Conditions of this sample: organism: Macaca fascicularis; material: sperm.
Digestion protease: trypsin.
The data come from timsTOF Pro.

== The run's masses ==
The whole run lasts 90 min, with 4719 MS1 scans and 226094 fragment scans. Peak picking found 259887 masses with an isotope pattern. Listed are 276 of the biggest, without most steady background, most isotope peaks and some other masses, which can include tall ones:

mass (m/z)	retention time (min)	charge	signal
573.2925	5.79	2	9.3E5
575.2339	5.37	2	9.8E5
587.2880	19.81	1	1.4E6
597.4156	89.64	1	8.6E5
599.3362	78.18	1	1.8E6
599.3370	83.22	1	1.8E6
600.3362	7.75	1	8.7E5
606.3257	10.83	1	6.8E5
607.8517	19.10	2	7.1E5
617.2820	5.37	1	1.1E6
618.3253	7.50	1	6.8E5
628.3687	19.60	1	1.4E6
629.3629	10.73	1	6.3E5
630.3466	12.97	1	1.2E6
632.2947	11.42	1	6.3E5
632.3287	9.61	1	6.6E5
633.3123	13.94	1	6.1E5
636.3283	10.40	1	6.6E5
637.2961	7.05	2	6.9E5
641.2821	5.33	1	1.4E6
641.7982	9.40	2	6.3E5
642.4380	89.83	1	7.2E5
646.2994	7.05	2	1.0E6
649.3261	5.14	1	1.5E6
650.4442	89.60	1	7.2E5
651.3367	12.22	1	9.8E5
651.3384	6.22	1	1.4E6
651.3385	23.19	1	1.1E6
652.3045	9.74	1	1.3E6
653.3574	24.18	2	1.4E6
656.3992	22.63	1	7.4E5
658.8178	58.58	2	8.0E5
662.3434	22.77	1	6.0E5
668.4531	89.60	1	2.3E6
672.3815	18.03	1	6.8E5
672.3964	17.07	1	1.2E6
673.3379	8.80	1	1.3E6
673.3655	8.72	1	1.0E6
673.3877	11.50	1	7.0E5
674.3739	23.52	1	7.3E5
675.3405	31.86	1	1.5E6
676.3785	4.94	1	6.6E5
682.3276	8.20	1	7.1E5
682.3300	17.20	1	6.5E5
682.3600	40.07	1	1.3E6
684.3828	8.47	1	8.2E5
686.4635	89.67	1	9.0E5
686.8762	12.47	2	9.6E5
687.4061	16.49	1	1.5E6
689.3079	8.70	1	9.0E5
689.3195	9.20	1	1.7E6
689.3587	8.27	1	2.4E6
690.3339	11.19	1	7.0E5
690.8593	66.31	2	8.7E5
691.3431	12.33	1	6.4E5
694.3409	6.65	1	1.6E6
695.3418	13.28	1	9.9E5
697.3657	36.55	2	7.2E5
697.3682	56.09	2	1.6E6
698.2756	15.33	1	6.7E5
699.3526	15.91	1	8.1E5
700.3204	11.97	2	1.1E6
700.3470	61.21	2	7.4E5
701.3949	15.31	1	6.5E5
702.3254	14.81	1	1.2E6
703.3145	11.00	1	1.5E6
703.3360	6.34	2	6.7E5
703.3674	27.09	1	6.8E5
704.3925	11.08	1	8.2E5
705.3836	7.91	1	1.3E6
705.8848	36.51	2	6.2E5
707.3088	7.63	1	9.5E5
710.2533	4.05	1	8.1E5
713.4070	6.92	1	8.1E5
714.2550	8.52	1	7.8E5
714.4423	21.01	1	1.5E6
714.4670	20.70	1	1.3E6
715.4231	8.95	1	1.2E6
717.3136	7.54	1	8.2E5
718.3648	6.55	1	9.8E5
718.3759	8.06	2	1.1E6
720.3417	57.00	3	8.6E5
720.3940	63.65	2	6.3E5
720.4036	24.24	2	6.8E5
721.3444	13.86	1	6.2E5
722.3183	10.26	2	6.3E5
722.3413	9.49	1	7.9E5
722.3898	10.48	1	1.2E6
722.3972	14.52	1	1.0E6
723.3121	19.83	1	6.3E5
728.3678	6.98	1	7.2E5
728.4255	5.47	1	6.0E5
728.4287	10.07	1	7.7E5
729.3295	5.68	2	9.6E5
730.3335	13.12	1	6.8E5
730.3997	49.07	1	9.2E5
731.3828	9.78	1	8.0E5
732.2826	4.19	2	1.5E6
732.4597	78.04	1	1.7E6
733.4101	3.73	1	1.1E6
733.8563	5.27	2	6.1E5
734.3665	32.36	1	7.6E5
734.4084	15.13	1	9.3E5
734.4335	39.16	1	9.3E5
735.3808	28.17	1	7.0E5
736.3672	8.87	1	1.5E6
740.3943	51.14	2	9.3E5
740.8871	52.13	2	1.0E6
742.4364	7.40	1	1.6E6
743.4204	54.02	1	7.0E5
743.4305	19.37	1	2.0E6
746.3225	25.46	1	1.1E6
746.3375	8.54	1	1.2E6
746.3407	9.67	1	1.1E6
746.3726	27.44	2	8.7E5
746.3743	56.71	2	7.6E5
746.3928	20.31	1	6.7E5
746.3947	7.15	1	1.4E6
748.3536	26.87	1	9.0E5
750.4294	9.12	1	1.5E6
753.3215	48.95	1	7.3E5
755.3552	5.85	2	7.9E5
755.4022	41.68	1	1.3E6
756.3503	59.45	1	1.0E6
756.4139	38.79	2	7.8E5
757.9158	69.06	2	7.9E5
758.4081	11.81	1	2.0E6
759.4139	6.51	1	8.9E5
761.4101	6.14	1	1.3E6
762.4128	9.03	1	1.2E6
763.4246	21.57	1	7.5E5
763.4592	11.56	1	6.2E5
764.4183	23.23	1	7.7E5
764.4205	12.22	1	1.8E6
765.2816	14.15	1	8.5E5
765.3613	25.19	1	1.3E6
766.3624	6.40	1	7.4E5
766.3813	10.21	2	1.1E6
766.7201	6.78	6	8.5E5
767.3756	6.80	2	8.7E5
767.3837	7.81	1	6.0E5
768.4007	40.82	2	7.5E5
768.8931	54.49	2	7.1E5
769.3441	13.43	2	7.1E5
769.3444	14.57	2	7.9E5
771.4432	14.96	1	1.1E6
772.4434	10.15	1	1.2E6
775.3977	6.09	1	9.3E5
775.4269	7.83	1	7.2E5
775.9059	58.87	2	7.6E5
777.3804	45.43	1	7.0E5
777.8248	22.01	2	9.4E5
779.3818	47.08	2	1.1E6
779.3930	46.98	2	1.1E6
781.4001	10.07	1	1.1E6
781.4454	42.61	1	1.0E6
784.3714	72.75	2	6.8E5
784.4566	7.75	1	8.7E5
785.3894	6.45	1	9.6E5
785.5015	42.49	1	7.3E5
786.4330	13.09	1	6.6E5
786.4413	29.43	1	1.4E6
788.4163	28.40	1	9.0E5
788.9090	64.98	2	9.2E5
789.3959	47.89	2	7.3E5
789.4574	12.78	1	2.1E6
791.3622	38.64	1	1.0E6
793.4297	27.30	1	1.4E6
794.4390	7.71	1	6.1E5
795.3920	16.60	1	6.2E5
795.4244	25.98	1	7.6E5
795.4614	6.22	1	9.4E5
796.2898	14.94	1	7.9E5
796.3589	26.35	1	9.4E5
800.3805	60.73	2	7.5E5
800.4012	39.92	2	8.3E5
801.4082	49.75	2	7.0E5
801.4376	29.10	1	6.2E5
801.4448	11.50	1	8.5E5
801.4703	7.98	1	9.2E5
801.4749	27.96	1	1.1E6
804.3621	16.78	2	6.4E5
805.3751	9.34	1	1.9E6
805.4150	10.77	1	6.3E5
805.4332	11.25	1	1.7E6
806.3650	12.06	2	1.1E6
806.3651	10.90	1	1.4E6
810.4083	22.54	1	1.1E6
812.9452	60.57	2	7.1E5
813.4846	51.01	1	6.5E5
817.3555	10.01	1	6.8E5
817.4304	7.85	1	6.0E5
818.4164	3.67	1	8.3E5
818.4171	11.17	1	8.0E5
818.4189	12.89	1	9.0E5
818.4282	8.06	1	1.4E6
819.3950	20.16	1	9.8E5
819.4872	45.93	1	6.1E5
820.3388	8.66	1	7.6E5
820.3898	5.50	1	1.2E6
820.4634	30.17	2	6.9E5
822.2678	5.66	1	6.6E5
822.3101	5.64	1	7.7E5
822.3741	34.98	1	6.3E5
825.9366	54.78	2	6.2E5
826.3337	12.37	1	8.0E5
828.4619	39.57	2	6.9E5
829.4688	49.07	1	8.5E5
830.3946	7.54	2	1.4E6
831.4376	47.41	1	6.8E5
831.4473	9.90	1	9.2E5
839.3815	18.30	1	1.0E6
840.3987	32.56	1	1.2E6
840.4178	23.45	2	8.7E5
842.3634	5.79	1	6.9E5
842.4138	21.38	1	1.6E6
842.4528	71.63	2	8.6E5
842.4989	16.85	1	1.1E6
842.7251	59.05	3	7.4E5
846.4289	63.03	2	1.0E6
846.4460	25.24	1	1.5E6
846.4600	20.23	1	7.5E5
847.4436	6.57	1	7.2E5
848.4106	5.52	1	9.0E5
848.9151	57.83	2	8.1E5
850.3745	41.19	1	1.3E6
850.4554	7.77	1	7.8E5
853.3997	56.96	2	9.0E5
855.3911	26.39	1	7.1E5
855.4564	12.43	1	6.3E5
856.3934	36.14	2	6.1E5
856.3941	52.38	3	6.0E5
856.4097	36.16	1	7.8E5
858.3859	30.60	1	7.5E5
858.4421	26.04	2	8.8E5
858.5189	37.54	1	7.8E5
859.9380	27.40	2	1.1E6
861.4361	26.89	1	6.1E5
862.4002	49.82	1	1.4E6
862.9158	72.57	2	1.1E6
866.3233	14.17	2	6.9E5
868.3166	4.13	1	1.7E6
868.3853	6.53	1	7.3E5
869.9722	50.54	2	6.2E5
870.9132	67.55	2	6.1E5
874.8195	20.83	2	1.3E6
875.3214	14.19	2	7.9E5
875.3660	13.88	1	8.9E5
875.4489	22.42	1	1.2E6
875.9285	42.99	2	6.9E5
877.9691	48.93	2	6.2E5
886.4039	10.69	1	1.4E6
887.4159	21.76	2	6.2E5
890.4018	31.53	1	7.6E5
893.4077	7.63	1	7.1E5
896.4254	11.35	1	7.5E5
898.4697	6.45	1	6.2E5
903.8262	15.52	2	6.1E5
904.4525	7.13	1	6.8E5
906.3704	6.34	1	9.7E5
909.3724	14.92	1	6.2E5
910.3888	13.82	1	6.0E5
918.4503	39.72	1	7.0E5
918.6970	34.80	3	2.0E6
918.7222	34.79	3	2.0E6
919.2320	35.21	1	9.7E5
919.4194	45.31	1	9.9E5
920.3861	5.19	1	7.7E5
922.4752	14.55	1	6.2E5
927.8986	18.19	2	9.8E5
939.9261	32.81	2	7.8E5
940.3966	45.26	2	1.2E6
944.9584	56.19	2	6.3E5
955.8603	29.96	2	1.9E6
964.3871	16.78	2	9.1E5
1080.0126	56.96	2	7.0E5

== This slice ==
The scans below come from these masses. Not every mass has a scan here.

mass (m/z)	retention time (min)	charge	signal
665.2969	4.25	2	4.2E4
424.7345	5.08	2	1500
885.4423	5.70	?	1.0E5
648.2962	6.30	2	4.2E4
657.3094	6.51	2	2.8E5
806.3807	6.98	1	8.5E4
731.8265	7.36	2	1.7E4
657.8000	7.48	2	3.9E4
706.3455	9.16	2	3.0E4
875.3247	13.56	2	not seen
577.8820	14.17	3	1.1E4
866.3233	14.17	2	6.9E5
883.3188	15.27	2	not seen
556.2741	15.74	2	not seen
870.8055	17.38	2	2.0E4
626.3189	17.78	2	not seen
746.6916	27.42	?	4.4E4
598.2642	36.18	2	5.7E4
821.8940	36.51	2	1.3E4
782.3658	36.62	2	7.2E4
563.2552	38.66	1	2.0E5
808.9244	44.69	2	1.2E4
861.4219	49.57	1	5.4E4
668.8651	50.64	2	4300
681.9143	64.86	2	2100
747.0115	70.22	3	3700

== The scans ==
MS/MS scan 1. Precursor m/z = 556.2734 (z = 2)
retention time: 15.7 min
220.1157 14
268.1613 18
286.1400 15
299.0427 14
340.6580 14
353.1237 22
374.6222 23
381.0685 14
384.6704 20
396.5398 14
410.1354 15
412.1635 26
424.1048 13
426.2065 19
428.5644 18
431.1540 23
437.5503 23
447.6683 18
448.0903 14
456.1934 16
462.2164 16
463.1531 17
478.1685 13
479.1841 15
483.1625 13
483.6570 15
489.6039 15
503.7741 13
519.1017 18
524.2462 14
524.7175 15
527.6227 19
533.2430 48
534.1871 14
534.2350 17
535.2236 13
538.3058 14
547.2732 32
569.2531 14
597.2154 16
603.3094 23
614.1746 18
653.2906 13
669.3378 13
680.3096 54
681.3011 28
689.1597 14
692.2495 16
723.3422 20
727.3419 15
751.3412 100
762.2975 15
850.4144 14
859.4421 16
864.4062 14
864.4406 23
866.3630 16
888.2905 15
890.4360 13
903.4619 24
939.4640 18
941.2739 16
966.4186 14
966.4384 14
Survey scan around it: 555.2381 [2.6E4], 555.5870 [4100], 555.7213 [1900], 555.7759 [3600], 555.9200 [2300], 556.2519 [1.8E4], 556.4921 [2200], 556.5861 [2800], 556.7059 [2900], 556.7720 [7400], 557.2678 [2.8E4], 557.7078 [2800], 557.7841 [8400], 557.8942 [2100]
ID: unknown

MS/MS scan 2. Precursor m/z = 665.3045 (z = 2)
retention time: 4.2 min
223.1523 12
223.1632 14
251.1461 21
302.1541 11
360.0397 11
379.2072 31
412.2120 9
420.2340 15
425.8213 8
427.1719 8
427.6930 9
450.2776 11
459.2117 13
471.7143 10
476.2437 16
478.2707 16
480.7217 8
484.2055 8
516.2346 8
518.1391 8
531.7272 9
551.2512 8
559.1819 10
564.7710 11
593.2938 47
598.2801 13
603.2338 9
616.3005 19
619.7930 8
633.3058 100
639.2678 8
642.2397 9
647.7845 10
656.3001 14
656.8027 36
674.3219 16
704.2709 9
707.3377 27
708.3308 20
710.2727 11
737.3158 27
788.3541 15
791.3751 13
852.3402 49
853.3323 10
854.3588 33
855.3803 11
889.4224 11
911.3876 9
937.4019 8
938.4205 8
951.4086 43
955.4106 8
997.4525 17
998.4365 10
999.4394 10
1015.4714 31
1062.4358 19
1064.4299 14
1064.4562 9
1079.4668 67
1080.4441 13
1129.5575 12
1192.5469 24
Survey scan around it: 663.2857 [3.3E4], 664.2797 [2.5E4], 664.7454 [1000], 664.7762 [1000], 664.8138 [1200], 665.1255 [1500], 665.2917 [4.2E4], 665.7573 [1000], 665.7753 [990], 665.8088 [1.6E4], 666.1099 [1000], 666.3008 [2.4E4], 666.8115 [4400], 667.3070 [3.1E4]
ID: HLQVDGGM(+15.99)TNNK (confident)
Peaks accounted for:
476.24,y4
737.32,y7
852.34,y8
951.41,y9
1079.47,y10
1192.55,y11
251.15,b2
379.21,b3
478.27,b4
593.29,b5
707.34,b7
427.69,b8 2+
955.41,b9
459.21,y4-NH3
616.30,y6-CH4SO
1015.47,y10-CH4SO
1062.44,y10-NH3
531.73,y10-NH3 2+
937.40,b9-H2O
223.15,a2
450.28,a4
633.31,p-CH4SO 2+
656.30,p-H2O 2+

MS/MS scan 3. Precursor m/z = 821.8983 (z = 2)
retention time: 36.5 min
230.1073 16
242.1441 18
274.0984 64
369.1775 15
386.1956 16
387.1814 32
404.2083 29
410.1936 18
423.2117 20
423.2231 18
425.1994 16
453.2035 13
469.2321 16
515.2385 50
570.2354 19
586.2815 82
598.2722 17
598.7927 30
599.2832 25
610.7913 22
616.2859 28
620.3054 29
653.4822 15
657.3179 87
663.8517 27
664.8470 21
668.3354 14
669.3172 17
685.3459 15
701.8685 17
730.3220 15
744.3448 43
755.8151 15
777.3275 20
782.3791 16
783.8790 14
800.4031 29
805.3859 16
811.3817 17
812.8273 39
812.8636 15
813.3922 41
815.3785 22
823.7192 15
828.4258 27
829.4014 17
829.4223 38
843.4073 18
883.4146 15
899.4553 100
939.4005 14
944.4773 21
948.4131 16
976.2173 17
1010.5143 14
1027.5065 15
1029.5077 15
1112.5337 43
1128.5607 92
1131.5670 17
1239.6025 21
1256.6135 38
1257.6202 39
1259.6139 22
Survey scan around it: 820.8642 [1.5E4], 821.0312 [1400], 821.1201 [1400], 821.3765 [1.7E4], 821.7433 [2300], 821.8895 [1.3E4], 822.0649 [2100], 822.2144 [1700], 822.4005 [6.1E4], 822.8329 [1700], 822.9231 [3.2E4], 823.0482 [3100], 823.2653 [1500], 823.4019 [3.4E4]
ID: GSELQTQAK(+43.01)AYFEK (fairly confident)
Peaks accounted for:
423.22,y3
586.28,y4
657.32,y5
828.43,y6
899.46,y7
1027.51,y8
1128.56,y9
1256.61,y10
685.35,y11 2+
274.10,b3
387.18,b4
515.24,b5
616.29,b6
744.34,b7
815.38,b8
610.79,b11 2+
811.38,y6-NH3
1239.60,y10-NH3
620.31,y10-NH3 2+
369.18,b4-H2O
598.27,b6-H2O
813.39,p-NH3 2+
1257.62,y10 13C

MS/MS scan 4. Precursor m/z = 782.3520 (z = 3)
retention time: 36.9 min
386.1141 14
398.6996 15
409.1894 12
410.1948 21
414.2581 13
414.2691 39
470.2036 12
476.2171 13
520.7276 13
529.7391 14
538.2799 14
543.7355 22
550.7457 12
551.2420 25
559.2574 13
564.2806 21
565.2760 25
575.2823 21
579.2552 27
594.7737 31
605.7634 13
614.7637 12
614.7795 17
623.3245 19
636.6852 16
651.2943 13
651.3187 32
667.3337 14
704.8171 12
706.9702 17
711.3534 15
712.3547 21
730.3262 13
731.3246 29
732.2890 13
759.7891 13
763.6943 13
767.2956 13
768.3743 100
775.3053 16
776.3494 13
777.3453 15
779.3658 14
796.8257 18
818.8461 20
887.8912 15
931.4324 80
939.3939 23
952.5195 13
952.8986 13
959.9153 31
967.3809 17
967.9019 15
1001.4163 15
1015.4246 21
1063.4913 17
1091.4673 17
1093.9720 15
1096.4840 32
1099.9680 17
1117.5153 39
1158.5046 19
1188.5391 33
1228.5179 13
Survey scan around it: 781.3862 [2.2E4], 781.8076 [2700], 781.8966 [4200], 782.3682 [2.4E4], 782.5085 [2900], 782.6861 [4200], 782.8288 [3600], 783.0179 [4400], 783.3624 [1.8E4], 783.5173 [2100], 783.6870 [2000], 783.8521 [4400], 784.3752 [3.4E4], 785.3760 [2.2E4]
ID: GVAAQHSQC(+57.02)FAAWYGHC(+57.02)PGLK (confident)
Peaks accounted for:
414.27,y4
711.35,y6
768.37,y7
931.43,y8
1117.52,y9
559.26,y9 2+
1188.54,y10
594.77,y10 2+
959.92,y16 2+
730.33,y19 3+
564.28,b6
651.32,b7
779.37,b8
939.39,b9
470.20,b9 2+
543.74,b10 2+
579.26,b11 2+
1228.52,b12
614.78,b12 2+
1099.97,b20 2+
550.75,y9-NH3 2+
1015.42,y17-NH3 2+
410.19,b5-NH3
605.76,b12-H2O 2+
1091.47,b20-NH3 2+
776.35,p-H2O 3+

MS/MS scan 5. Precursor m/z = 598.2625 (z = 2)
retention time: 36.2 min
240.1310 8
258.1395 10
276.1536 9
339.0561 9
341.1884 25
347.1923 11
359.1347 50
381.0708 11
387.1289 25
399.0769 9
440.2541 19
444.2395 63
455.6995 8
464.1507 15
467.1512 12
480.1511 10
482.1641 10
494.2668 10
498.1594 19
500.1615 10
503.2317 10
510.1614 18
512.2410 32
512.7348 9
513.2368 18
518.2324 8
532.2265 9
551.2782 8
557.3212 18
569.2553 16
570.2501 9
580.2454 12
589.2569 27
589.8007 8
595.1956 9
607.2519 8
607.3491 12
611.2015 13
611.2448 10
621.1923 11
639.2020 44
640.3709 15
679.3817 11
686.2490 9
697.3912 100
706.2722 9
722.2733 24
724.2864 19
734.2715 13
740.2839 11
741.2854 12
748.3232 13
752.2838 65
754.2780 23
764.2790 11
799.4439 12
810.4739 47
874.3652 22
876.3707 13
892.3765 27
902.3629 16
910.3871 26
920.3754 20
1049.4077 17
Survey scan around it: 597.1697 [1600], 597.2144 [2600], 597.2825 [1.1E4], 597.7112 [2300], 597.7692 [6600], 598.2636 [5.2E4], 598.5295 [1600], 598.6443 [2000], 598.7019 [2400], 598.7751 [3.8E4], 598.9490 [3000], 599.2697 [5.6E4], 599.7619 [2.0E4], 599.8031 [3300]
ID: SDEC(+57.02)FLPEAK (tentative)
Peaks accounted for:
347.19,y3
444.24,y4
557.32,y5
639.20,b5
752.28,b6
1049.41,b9
621.19,b5-H2O
734.27,b6-H2O
611.20,a5
724.29,a6
589.26,p-H2O 2+

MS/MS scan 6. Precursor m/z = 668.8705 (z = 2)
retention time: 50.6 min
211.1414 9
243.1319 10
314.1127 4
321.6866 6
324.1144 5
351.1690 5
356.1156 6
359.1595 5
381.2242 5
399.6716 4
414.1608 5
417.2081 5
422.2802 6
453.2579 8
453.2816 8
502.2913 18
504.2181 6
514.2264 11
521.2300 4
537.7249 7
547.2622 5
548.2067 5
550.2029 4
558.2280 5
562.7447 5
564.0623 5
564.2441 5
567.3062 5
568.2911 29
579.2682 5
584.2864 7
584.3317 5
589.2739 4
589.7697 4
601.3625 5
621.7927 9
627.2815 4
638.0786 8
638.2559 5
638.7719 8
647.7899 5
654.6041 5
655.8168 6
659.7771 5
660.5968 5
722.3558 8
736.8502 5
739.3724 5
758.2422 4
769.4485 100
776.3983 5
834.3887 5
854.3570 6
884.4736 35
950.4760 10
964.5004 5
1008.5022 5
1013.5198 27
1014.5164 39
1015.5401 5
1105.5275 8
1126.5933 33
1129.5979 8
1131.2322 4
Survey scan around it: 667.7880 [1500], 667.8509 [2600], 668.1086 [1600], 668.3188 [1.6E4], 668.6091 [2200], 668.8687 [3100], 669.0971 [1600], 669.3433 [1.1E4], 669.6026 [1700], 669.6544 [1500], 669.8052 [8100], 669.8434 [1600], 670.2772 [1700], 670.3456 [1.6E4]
ID: PLIEDPAVDVIR (confident)
Peaks accounted for:
502.29,y4
601.36,y5
769.45,y7
884.47,y8
1013.52,y9
1126.59,y10
211.14,b2
453.26,b4
568.29,b5
950.48,b9
584.33,y5-NH3
243.13,IE internal

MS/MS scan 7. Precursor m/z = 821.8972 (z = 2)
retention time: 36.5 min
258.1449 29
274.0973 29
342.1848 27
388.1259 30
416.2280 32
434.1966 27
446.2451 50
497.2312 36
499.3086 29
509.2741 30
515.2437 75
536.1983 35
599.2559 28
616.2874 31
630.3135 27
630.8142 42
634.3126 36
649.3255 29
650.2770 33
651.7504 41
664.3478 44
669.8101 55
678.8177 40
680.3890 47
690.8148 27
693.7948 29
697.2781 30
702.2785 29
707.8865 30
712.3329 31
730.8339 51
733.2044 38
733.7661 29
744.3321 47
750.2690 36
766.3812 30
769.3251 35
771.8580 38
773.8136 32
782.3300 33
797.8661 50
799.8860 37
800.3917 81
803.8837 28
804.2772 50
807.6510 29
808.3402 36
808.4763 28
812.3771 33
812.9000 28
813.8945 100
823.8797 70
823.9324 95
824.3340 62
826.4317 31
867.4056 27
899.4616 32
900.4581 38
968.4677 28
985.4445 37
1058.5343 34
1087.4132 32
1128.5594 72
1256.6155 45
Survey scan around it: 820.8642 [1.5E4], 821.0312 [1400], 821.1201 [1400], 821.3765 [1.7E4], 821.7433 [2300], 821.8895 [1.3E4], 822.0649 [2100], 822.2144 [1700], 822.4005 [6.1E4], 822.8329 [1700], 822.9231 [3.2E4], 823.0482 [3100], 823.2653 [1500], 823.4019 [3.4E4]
ID: GSELQTQAK(+43.01)AYFEK (doubtful); alternatively GSELQTQAKAYFEK(+43.01) (doubtful)
The fragments leave the site open.
Fragments explained for the first candidate:
899.46,y7
1128.56,y9
1256.62,y10
274.10,b3
515.24,b5
616.29,b6
258.14,y2-H2O
497.23,b5-H2O
599.26,b6-NH3
968.47,b9-H2O
812.90,p-H2O 2+

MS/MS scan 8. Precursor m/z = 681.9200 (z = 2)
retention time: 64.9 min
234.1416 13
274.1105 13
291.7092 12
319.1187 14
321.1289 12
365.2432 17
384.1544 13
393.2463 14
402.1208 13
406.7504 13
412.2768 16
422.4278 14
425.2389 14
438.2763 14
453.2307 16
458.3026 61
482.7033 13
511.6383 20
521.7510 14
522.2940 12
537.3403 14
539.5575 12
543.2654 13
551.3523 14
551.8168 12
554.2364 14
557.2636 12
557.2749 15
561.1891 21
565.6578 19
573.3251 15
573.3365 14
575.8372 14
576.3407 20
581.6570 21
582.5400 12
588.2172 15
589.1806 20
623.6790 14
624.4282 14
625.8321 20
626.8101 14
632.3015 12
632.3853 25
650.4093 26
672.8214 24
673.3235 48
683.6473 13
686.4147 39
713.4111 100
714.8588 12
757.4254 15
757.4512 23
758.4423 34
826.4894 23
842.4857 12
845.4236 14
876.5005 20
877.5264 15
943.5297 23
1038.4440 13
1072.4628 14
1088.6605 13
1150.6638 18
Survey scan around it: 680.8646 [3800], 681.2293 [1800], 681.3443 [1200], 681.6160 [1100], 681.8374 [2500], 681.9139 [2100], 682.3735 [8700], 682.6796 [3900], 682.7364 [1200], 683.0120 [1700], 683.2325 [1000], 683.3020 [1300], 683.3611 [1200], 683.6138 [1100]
ID: VLGAT(-18.01)LLPDLIQK (doubtful)
Peaks accounted for:
713.41,y6
826.49,y7
1150.66,y11
575.84,y11 2+
632.39,y12 2+
537.34,b6
650.41,b7
1088.66,b11

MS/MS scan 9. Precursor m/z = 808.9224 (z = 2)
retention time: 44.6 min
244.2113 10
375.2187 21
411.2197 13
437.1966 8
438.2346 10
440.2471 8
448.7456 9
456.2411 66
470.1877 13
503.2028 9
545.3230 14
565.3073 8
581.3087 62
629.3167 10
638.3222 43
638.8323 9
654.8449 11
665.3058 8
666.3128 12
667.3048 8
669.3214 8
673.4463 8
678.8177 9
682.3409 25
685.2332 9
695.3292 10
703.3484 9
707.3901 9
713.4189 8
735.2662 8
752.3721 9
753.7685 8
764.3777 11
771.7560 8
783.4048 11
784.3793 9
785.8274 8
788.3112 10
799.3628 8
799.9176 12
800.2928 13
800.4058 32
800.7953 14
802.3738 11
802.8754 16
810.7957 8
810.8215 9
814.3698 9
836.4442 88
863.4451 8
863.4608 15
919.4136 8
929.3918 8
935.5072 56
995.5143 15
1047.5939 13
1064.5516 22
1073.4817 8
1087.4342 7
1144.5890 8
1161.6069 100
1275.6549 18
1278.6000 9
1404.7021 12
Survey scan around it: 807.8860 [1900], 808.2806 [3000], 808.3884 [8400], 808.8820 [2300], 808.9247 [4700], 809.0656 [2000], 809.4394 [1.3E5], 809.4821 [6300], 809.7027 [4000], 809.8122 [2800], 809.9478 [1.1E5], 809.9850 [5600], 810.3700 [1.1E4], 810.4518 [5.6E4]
ID: IVENPEVYQGLLDK (confident)
Peaks accounted for:
375.22,y3
545.32,y5
836.44,y7
935.51,y8
1064.55,y9
1161.61,y10
581.31,y10 2+
1275.65,y11
638.32,y11 2+
1404.70,y12
752.37,y13 2+
456.24,b4
682.34,b6
1144.59,y10-NH3
629.32,y11-H2O 2+
438.23,b4-H2O
665.31,b6-NH3
764.38,b7-NH3
799.92,p-H2O 2+
800.41,p-NH3 2+
470.19,ENPE internal

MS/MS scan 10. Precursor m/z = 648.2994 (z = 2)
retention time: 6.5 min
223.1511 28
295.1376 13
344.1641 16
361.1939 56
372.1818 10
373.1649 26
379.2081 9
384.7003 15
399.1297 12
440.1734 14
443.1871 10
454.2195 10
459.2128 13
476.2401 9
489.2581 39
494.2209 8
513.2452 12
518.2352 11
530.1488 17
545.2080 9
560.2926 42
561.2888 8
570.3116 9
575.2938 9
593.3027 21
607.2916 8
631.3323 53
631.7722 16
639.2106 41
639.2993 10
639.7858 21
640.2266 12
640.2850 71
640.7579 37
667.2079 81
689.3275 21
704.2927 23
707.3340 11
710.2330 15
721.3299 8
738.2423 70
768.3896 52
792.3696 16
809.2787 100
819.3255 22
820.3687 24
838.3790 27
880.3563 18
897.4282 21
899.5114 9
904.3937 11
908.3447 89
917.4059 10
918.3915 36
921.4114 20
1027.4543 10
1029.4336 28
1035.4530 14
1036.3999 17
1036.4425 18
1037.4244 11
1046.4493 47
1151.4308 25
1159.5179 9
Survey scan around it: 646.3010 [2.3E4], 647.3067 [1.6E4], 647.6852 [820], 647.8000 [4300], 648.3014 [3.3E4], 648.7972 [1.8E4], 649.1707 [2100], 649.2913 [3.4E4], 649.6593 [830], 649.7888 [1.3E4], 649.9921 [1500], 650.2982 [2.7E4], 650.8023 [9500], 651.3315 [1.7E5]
Compared with scan 2, the neutral mass is about 34.01 Da lighter. The peaks in common include that scan's b3 and y4. Shifted by that mass: that scan's b9 to 921.41, y9 to 917.41.
ID: HLQVD(-18.01)GGMTNNK (tentative); alternatively HLQVDGGMT(-18.01)NNK (doubtful)
The fragments leave the site open.
Fragments explained for the first candidate:
476.24,y4
607.29,y5
721.33,y7
917.41,y9
459.21,y9 2+
379.21,b3
575.29,b5
689.33,b7
820.37,b8
921.41,b9
1035.45,b10
518.24,b10 2+
704.29,y7-NH3
1027.45,y10-H2O
361.19,b3-H2O
904.39,b9-NH3
223.15,a2
639.30,p-H2O 2+
639.79,p-NH3 2+

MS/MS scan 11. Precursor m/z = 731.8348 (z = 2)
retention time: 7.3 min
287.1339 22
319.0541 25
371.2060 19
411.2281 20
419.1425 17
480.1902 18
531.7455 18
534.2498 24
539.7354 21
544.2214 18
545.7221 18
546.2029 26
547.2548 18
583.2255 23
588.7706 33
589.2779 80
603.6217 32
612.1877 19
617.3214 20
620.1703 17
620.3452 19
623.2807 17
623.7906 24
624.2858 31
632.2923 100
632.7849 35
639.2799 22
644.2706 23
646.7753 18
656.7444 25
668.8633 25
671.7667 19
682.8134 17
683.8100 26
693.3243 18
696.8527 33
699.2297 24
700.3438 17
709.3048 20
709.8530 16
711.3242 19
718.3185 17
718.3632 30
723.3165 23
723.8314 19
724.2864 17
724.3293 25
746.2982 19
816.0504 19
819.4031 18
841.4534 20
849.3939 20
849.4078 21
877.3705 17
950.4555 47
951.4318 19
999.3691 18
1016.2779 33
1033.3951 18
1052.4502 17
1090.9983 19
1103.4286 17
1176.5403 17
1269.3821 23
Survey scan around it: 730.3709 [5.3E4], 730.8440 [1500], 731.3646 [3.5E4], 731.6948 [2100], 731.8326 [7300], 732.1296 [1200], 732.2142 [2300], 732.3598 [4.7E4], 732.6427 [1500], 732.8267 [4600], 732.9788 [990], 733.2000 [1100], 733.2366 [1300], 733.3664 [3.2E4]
ID: AQSPETMTTSQPGK (fairly confident)
Peaks accounted for:
617.32,y6
718.36,y7
849.41,y8
950.46,y9
1176.54,y11
588.77,y11 2+
632.29,y12 2+
287.13,b3
700.34,y7-H2O
531.75,y10-NH3 2+
623.28,y12-H2O 2+
623.79,y12-NH3 2+
723.32,p-NH3 2+

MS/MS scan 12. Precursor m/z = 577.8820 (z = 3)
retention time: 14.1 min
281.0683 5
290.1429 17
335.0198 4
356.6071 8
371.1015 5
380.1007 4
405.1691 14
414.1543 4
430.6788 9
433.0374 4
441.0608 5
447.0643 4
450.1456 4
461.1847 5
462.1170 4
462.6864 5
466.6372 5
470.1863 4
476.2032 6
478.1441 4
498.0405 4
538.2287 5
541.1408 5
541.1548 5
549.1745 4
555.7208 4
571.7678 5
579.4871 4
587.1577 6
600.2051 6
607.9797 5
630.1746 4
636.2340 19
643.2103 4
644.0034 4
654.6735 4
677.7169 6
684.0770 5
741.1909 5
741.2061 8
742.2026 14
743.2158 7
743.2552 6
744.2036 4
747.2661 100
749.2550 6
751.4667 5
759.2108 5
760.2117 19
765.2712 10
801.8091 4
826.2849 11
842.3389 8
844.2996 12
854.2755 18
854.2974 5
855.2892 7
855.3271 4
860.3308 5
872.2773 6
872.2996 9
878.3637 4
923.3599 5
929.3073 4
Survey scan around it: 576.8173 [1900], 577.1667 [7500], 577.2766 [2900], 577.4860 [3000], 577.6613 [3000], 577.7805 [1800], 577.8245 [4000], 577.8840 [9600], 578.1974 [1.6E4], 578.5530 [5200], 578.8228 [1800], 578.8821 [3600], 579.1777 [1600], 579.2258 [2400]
ID: EC(+57.02)C(+57.02)HGDLLE(-18.01)C(+57.02)ADDR (fairly confident)
Peaks accounted for:
290.14,y2
405.17,y3
476.20,y4
636.23,y5
747.27,y6
430.68,y7 2+
759.21,b6
872.30,b7
842.34,y7-H2O
741.21,b6-H2O
371.10,b6-H2O 2+
844.30,a7

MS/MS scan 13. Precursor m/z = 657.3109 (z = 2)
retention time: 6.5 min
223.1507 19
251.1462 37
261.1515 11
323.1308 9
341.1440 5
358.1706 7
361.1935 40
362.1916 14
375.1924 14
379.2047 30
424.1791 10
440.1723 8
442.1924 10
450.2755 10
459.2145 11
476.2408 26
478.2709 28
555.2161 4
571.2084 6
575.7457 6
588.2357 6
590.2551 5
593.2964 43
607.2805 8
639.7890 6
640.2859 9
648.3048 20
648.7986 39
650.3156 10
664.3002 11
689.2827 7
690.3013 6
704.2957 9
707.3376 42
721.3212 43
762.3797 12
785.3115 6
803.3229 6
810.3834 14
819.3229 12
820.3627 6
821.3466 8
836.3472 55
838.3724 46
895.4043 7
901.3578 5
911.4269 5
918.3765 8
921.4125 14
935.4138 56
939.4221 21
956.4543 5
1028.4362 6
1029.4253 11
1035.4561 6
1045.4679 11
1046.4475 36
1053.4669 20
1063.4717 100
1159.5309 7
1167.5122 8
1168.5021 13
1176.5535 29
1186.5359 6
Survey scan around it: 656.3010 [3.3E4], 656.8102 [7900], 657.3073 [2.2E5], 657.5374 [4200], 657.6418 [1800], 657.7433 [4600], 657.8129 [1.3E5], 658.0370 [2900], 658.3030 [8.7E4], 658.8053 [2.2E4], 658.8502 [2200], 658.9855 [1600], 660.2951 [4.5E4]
Relative to scan 2, this peptide measures about 15.99 Da lighter. Recurring here: that scan's b2, b3, b4, b5, b7 and y4. Moved by the same mass: scan 2's b9 to 939.42, y7 to 721.32, y8 to 836.35, y9 to 935.41, y10 to 1063.47.
ID: HLQVDGGMTNNK (confident)
Peaks accounted for:
261.15,y2
375.19,y3
476.24,y4
607.28,y5
664.30,y6
721.32,y7
836.35,y8
935.41,y9
1063.47,y10
1176.55,y11
251.15,b2
379.20,b3
478.27,b4
593.30,b5
650.32,b6
707.34,b7
838.37,b8
939.42,b9
1053.47,b10
1167.51,b11
358.17,y3-NH3
459.21,y4-NH3
590.26,y5-NH3
704.30,y7-NH3
819.32,y8-NH3
1045.47,y10-H2O
1046.45,y10-NH3
1159.53,y11-NH3
361.19,b3-H2O
820.36,b8-H2O
821.35,b8-NH3
921.41,b9-H2O
1035.46,b10-H2O
575.75,b11-NH3 2+
223.15,a2
450.28,a4
810.38,a8
911.43,a9
648.30,p-H2O 2+
648.80,p-NH3 2+

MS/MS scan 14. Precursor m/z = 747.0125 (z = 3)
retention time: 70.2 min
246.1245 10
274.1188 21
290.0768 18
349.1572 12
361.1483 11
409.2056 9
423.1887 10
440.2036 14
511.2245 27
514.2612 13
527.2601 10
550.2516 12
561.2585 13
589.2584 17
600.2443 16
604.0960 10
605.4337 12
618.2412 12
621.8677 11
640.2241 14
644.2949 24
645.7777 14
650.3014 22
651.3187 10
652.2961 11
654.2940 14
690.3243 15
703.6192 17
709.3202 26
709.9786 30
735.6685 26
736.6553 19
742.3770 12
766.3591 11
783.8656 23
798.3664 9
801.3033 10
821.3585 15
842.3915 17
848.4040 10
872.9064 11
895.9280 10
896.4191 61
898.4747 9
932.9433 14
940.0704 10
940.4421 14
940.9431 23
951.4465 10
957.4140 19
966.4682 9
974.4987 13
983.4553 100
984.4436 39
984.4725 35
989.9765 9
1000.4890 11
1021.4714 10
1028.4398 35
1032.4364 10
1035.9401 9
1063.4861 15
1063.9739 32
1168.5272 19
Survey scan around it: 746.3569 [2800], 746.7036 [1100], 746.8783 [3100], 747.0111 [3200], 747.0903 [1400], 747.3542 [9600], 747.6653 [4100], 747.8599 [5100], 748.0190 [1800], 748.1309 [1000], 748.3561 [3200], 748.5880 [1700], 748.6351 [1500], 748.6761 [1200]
ID: LC(+57.02)SSPVSMVHLADMLSFC(+57.02)GK (fairly confident)
Peaks accounted for:
511.22,y4
842.39,y7
957.41,y8
1028.44,y9
798.37,y14 2+
896.42,y16 2+
983.46,y18 2+
1063.49,y19 2+
274.12,b2
361.15,b3
644.29,b6
690.32,b13-H2O 2+
246.12,a2
514.26,PVSMV internal
651.32,PVSMVH internal

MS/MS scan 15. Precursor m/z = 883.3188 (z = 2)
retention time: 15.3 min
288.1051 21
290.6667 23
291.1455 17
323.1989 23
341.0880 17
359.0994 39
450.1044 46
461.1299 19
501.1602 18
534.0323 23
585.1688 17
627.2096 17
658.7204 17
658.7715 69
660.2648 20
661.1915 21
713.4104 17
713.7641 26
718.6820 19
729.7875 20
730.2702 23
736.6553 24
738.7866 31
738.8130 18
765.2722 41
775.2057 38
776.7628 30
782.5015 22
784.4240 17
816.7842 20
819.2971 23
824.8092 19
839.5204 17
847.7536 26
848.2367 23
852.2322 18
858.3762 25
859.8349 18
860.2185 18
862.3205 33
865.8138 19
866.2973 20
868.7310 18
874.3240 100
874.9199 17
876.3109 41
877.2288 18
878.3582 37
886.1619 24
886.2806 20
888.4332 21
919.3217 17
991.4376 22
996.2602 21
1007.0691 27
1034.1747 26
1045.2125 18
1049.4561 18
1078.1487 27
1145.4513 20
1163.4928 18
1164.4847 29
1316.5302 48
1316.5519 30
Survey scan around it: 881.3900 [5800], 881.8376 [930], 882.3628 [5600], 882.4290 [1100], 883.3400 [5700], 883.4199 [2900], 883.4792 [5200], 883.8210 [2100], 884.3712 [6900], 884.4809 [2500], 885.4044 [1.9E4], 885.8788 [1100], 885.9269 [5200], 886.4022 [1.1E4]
ID: EC(+57.02)C(+57.02)H(+15.99)GDLLEC(+57.02)ADDR (tentative)
Peaks accounted for:
765.27,y6
878.36,y7
991.44,y8
1163.49,y10
1316.55,y11
658.77,y11 2+
738.79,y12 2+
450.10,b3
775.21,b6
729.79,y12-H2O 2+
730.27,y12-NH3 2+
874.32,p-H2O 2+

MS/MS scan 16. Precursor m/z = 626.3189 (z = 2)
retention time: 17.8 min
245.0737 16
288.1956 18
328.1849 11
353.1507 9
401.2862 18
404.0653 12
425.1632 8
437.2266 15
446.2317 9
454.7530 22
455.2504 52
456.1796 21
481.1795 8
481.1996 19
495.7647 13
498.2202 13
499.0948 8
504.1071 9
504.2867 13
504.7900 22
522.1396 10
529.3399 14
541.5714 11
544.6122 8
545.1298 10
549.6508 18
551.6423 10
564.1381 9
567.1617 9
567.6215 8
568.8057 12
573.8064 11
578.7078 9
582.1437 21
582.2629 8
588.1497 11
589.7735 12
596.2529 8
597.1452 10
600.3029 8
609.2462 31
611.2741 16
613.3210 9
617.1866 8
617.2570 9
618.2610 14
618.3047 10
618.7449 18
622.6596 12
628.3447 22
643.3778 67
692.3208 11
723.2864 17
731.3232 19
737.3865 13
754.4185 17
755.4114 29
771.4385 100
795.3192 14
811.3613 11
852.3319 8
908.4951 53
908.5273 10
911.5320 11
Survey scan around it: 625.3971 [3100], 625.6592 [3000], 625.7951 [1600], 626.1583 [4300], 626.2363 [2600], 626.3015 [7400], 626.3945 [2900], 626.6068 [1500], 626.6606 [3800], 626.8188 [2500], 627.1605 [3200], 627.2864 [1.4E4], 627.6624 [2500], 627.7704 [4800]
ID: DEVHQNQILR (confident)
Peaks accounted for:
401.29,y3
529.34,y4
643.38,y5
771.44,y6
908.50,y7
454.75,y7 2+
504.29,y8 2+
568.81,y9 2+
245.07,b2
481.20,b4
754.42,y6-NH3
353.15,b6-H2O 2+

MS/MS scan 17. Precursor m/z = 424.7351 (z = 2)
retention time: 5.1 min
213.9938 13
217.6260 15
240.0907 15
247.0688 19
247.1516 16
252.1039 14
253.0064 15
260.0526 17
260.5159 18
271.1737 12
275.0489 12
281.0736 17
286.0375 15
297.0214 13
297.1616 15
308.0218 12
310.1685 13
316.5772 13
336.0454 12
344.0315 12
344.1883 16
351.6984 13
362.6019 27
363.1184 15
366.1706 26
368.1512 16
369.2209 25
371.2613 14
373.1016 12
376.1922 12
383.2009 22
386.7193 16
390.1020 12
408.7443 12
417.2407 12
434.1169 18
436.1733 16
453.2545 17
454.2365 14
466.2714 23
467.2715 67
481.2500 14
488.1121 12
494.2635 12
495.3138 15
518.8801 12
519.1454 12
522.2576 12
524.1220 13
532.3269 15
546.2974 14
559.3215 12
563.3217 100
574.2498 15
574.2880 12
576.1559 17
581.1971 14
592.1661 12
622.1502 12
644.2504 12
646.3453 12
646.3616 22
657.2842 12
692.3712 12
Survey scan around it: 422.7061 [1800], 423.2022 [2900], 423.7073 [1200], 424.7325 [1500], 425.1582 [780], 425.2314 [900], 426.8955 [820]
ID: REPPPPR (fairly confident)
Peaks accounted for:
369.22,y3
466.27,y4
563.32,y5
692.37,y6
383.20,b3
546.30,y5-NH3
366.17,b3-NH3

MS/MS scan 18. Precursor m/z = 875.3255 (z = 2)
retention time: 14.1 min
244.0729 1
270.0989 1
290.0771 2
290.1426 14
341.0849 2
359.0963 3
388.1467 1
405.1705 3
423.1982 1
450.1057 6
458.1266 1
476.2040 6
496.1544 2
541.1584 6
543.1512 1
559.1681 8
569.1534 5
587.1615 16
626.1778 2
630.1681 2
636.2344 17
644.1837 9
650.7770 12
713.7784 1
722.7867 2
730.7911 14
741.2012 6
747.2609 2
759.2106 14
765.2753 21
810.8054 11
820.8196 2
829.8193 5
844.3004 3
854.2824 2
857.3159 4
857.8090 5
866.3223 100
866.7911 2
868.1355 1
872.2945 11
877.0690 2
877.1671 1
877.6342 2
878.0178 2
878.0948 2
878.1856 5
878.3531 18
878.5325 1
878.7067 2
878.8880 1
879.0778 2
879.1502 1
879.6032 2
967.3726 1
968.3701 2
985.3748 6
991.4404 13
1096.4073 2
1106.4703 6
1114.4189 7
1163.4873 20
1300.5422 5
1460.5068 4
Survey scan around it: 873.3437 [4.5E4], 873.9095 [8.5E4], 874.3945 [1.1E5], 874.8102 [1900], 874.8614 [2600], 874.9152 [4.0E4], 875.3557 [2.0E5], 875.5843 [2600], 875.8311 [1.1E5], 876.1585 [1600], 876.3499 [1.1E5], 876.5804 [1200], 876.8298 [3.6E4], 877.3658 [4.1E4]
Relative to scan 12, the neutral mass is about 18.01 Da heavier. Recurring here: scan 12's b6, b7, y2, y3, y4 and y5. Moved by the same mass: scan 12's y6 to 765.28.
ID: EC(+57.02)C(+57.02)HGDLLEC(+57.02)ADDR (confident)
Peaks accounted for:
290.14,y2
405.17,y3
476.20,y4
636.23,y5
765.28,y6
878.35,y7
991.44,y8
1106.47,y9
1163.49,y10
1300.54,y11
650.78,y11 2+
730.79,y12 2+
810.81,y13 2+
290.08,b2
450.11,b3
587.16,b4
644.18,b5
759.21,b6
872.29,b7
985.37,b8
1114.42,b9
1460.51,b12
388.15,y3-NH3
747.26,y6-H2O
569.15,b4-H2O
626.18,b5-H2O
741.20,b6-H2O
854.28,b7-H2O
967.37,b8-H2O
1096.41,b9-H2O
559.17,a4
844.30,a7
866.32,p-H2O 2+

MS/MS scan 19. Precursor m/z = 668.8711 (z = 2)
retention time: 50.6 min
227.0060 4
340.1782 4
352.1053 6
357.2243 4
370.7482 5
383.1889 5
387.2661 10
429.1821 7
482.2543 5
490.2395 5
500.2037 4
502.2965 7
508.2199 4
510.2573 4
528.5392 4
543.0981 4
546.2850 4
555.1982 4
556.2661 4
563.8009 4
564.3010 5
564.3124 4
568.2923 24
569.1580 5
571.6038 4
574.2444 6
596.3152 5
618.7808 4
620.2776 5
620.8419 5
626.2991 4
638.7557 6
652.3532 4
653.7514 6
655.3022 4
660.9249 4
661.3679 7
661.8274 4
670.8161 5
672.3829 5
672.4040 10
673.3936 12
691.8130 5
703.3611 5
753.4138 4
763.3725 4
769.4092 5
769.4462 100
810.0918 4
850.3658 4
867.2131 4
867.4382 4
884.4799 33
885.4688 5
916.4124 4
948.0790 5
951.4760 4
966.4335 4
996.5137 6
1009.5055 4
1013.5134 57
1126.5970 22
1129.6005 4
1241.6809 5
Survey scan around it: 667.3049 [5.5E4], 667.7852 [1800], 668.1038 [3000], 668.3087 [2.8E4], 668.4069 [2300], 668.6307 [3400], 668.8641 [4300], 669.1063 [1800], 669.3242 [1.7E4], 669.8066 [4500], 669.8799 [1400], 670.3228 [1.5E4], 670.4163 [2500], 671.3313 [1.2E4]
Same precursor as scan 6 and at about the same time. Shared peaks include that scan's b5, y4, y7, y8, y9 and y10.
ID: PLIEDPAVDVIR (confident)
Peaks accounted for:
387.27,y3
502.30,y4
672.40,y6
769.45,y7
884.48,y8
1013.51,y9
1126.60,y10
563.80,y10 2+
568.29,b5
867.44,y8-NH3
383.19,DPAV internal
482.25,PAVDV internal

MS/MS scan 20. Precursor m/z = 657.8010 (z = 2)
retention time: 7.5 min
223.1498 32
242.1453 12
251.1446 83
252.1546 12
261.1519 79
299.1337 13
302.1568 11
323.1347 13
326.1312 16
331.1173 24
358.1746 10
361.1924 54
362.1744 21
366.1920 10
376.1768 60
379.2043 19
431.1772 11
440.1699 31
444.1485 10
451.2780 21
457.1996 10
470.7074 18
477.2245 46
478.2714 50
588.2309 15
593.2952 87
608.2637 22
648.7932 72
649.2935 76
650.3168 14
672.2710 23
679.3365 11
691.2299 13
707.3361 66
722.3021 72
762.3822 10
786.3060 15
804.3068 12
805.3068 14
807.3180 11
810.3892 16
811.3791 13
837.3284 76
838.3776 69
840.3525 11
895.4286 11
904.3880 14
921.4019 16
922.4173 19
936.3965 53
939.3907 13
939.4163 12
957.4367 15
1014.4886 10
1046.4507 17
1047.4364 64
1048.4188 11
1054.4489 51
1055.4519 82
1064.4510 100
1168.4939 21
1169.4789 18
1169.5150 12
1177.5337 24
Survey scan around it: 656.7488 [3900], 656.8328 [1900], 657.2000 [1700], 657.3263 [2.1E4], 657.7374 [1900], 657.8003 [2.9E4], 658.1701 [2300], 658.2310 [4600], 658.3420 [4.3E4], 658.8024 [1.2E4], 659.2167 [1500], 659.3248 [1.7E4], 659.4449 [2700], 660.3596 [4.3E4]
Against scan 13, this peptide measures about 0.98 Da heavier. The peaks in common include that scan's b3, b4, b5, b6, b7, b8, b9 and y2. Moved by the same mass: scan 13's b10 to 1054.45, b11 to 1168.49, y3 to 376.18, y4 to 477.22, y5 to 608.26.
ID: HLQVDGGMTN(+0.98)NK (confident)
Peaks accounted for:
261.15,y2
376.18,y3
477.22,y4
608.26,y5
722.30,y7
837.33,y8
936.40,y9
1064.45,y10
1177.53,y11
251.14,b2
379.20,b3
478.27,b4
593.30,b5
650.32,b6
707.34,b7
838.38,b8
939.42,b9
1054.45,b10
1168.49,b11
1046.45,y10-H2O
1047.44,y10-NH3
361.19,b3-H2O
362.17,b3-NH3
921.40,b9-H2O
223.15,a2
648.79,p-H2O 2+
649.29,p-NH3 2+
242.15,LQ internal
331.12,TN(+0.98)N internal

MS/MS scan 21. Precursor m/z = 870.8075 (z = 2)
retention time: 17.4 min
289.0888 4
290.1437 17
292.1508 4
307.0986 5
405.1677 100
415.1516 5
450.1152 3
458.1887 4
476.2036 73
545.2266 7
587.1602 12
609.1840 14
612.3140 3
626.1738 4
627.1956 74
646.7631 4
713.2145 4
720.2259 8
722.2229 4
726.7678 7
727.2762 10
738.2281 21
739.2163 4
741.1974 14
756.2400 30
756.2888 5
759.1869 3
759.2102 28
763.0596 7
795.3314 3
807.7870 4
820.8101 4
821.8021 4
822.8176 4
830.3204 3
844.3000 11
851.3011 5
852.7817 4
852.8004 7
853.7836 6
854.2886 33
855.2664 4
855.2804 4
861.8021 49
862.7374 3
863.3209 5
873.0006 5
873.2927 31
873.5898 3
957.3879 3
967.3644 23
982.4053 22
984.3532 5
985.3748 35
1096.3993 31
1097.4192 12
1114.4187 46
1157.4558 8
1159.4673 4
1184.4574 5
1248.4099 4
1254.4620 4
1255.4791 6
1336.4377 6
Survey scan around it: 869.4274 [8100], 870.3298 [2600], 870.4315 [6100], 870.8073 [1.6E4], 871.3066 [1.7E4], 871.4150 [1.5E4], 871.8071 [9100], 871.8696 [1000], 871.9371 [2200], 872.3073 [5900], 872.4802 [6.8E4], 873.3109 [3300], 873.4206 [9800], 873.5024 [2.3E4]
Relative to scan 18, the neutral mass is about 9.04 Da lighter. The peaks in common include that scan's b4, b6, b8, b9, y2, y3 and y4. Moved by the same mass: that scan's y5 to 627.20, y6 to 756.24, y8 to 982.41, y9 to 1097.42.
ID: EC(+57.02)C(+57.02)HGDLLEC(+47.98)ADDR (fairly confident)
Peaks accounted for:
290.14,y2
405.17,y3
476.20,y4
627.20,y5
756.24,y6
982.41,y8
1097.42,y9
587.16,b4
759.21,b6
985.37,b8
1114.42,b9
1336.44,b11
458.19,y4-H2O
609.18,y5-H2O
738.23,y6-H2O
739.22,y6-NH3
851.30,y7-H2O
626.17,b5-H2O
741.20,b6-H2O
854.29,b7-H2O
967.36,b8-H2O
1096.40,b9-H2O
861.80,p-H2O 2+

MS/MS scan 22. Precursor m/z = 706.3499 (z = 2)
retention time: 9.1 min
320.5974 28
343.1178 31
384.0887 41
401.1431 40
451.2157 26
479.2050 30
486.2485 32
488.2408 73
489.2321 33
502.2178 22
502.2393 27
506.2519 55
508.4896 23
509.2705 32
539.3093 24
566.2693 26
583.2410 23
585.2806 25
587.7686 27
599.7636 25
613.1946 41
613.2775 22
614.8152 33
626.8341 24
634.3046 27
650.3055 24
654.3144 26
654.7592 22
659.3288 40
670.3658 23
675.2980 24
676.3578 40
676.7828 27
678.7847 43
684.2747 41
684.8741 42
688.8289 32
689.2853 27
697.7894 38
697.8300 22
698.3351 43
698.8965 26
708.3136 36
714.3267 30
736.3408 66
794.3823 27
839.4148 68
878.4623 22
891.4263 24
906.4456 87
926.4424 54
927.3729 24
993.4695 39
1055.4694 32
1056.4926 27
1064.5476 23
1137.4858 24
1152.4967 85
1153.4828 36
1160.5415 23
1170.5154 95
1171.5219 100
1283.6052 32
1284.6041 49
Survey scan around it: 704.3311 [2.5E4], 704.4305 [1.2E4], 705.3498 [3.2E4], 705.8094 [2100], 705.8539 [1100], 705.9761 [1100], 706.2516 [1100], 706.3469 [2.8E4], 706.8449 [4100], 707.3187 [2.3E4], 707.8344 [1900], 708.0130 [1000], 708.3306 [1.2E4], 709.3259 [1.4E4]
ID: KIDESYGISANSK (confident)
Peaks accounted for:
506.25,y5
676.36,y7
839.41,y8
926.44,y9
1055.47,y10
1170.52,y11
1283.61,y12
486.25,b4
736.34,b6
906.45,b8
993.47,b9
488.24,y5-H2O
489.23,y5-NH3
659.33,y7-NH3
1152.50,y11-H2O
1153.48,y11-NH3
1160.54,b11-H2O
697.83,p-NH3 2+
1171.52,y11 13C
1284.60,y12 13C

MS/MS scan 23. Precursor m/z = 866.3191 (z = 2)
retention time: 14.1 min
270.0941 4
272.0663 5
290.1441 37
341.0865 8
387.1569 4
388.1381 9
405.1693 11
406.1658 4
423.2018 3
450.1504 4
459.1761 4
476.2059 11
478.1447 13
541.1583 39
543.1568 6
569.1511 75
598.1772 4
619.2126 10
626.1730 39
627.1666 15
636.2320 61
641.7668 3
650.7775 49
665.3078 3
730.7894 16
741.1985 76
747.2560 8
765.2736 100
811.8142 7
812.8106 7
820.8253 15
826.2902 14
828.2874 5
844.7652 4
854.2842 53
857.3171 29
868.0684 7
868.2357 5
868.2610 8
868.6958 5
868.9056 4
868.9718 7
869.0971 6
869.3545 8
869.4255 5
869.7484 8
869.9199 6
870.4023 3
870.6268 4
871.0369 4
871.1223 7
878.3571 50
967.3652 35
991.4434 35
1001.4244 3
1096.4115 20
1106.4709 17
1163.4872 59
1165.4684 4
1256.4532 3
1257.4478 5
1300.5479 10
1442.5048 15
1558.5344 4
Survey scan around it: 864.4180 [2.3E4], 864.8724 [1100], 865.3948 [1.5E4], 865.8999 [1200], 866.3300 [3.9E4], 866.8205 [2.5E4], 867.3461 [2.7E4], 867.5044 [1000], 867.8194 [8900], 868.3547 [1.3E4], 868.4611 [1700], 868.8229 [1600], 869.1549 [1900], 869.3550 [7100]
Relative to scan 18, this peptide measures about 18.01 Da lighter. The peaks in common include that scan's y6, y7, y8, y9, y10, y11, y11 2+ and y12 2+. Shifted by that mass: that scan's b2 to 272.07, b4 to 569.15, b5 to 626.17, b6 to 741.20, b7 to 854.28.
ID: (-18.01)-EC(+57.02)C(+57.02)HGDLLEC(+57.02)ADDR (fairly confident)
Peaks accounted for:
290.14,y2
405.17,y3
476.21,y4
636.23,y5
765.27,y6
878.36,y7
991.44,y8
1106.47,y9
1163.49,y10
1300.55,y11
650.78,y11 2+
730.79,y12 2+
272.07,b2
569.15,b4
626.17,b5
741.20,b6
854.28,b7
967.37,b8
1096.41,b9
1256.45,b10
1442.50,b12
387.16,y3-H2O
388.14,y3-NH3
459.18,y4-NH3
619.21,y5-NH3
747.26,y6-H2O
641.77,y11-H2O 2+
541.16,a4
598.18,a5
826.29,a7
857.32,p-H2O 2+
1257.45,b10 13C

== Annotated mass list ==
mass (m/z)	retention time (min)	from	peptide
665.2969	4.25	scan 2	HLQVDGGM(+15.99)TNNK
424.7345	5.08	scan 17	REPPPPR
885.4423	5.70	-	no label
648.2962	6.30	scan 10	HLQVD(-18.01)GGMTNNK (uncertain)
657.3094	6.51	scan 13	HLQVDGGMTNNK
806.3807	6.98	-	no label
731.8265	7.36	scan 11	AQSPETMTTSQPGK
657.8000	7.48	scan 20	HLQVDGGMTN(+0.98)NK
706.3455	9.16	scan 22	KIDESYGISANSK
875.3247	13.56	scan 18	EC(+57.02)C(+57.02)HGDLLEC(+57.02)ADDR
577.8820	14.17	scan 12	EC(+57.02)C(+57.02)HGDLLE(-18.01)C(+57.02)ADDR
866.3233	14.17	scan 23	(-18.01)-EC(+57.02)C(+57.02)HGDLLEC(+57.02)ADDR
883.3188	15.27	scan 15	EC(+57.02)C(+57.02)H(+15.99)GDLLEC(+57.02)ADDR (only a guess)
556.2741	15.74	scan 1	no label
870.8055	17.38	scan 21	EC(+57.02)C(+57.02)HGDLLEC(+47.98)ADDR
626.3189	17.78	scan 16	DEVHQNQILR
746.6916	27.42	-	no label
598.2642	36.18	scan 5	SDEC(+57.02)FLPEAK (uncertain)
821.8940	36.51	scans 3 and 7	GSELQTQAK(+43.01)AYFEK
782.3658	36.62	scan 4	GVAAQHSQC(+57.02)FAAWYGHC(+57.02)PGLK
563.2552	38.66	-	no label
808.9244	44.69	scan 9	IVENPEVYQGLLDK
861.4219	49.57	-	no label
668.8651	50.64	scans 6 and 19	PLIEDPAVDVIR
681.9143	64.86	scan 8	VLGAT(-18.01)LLPDLIQK (only a guess)
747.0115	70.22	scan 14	LC(+57.02)SSPVSMVHLADMLSFC(+57.02)GK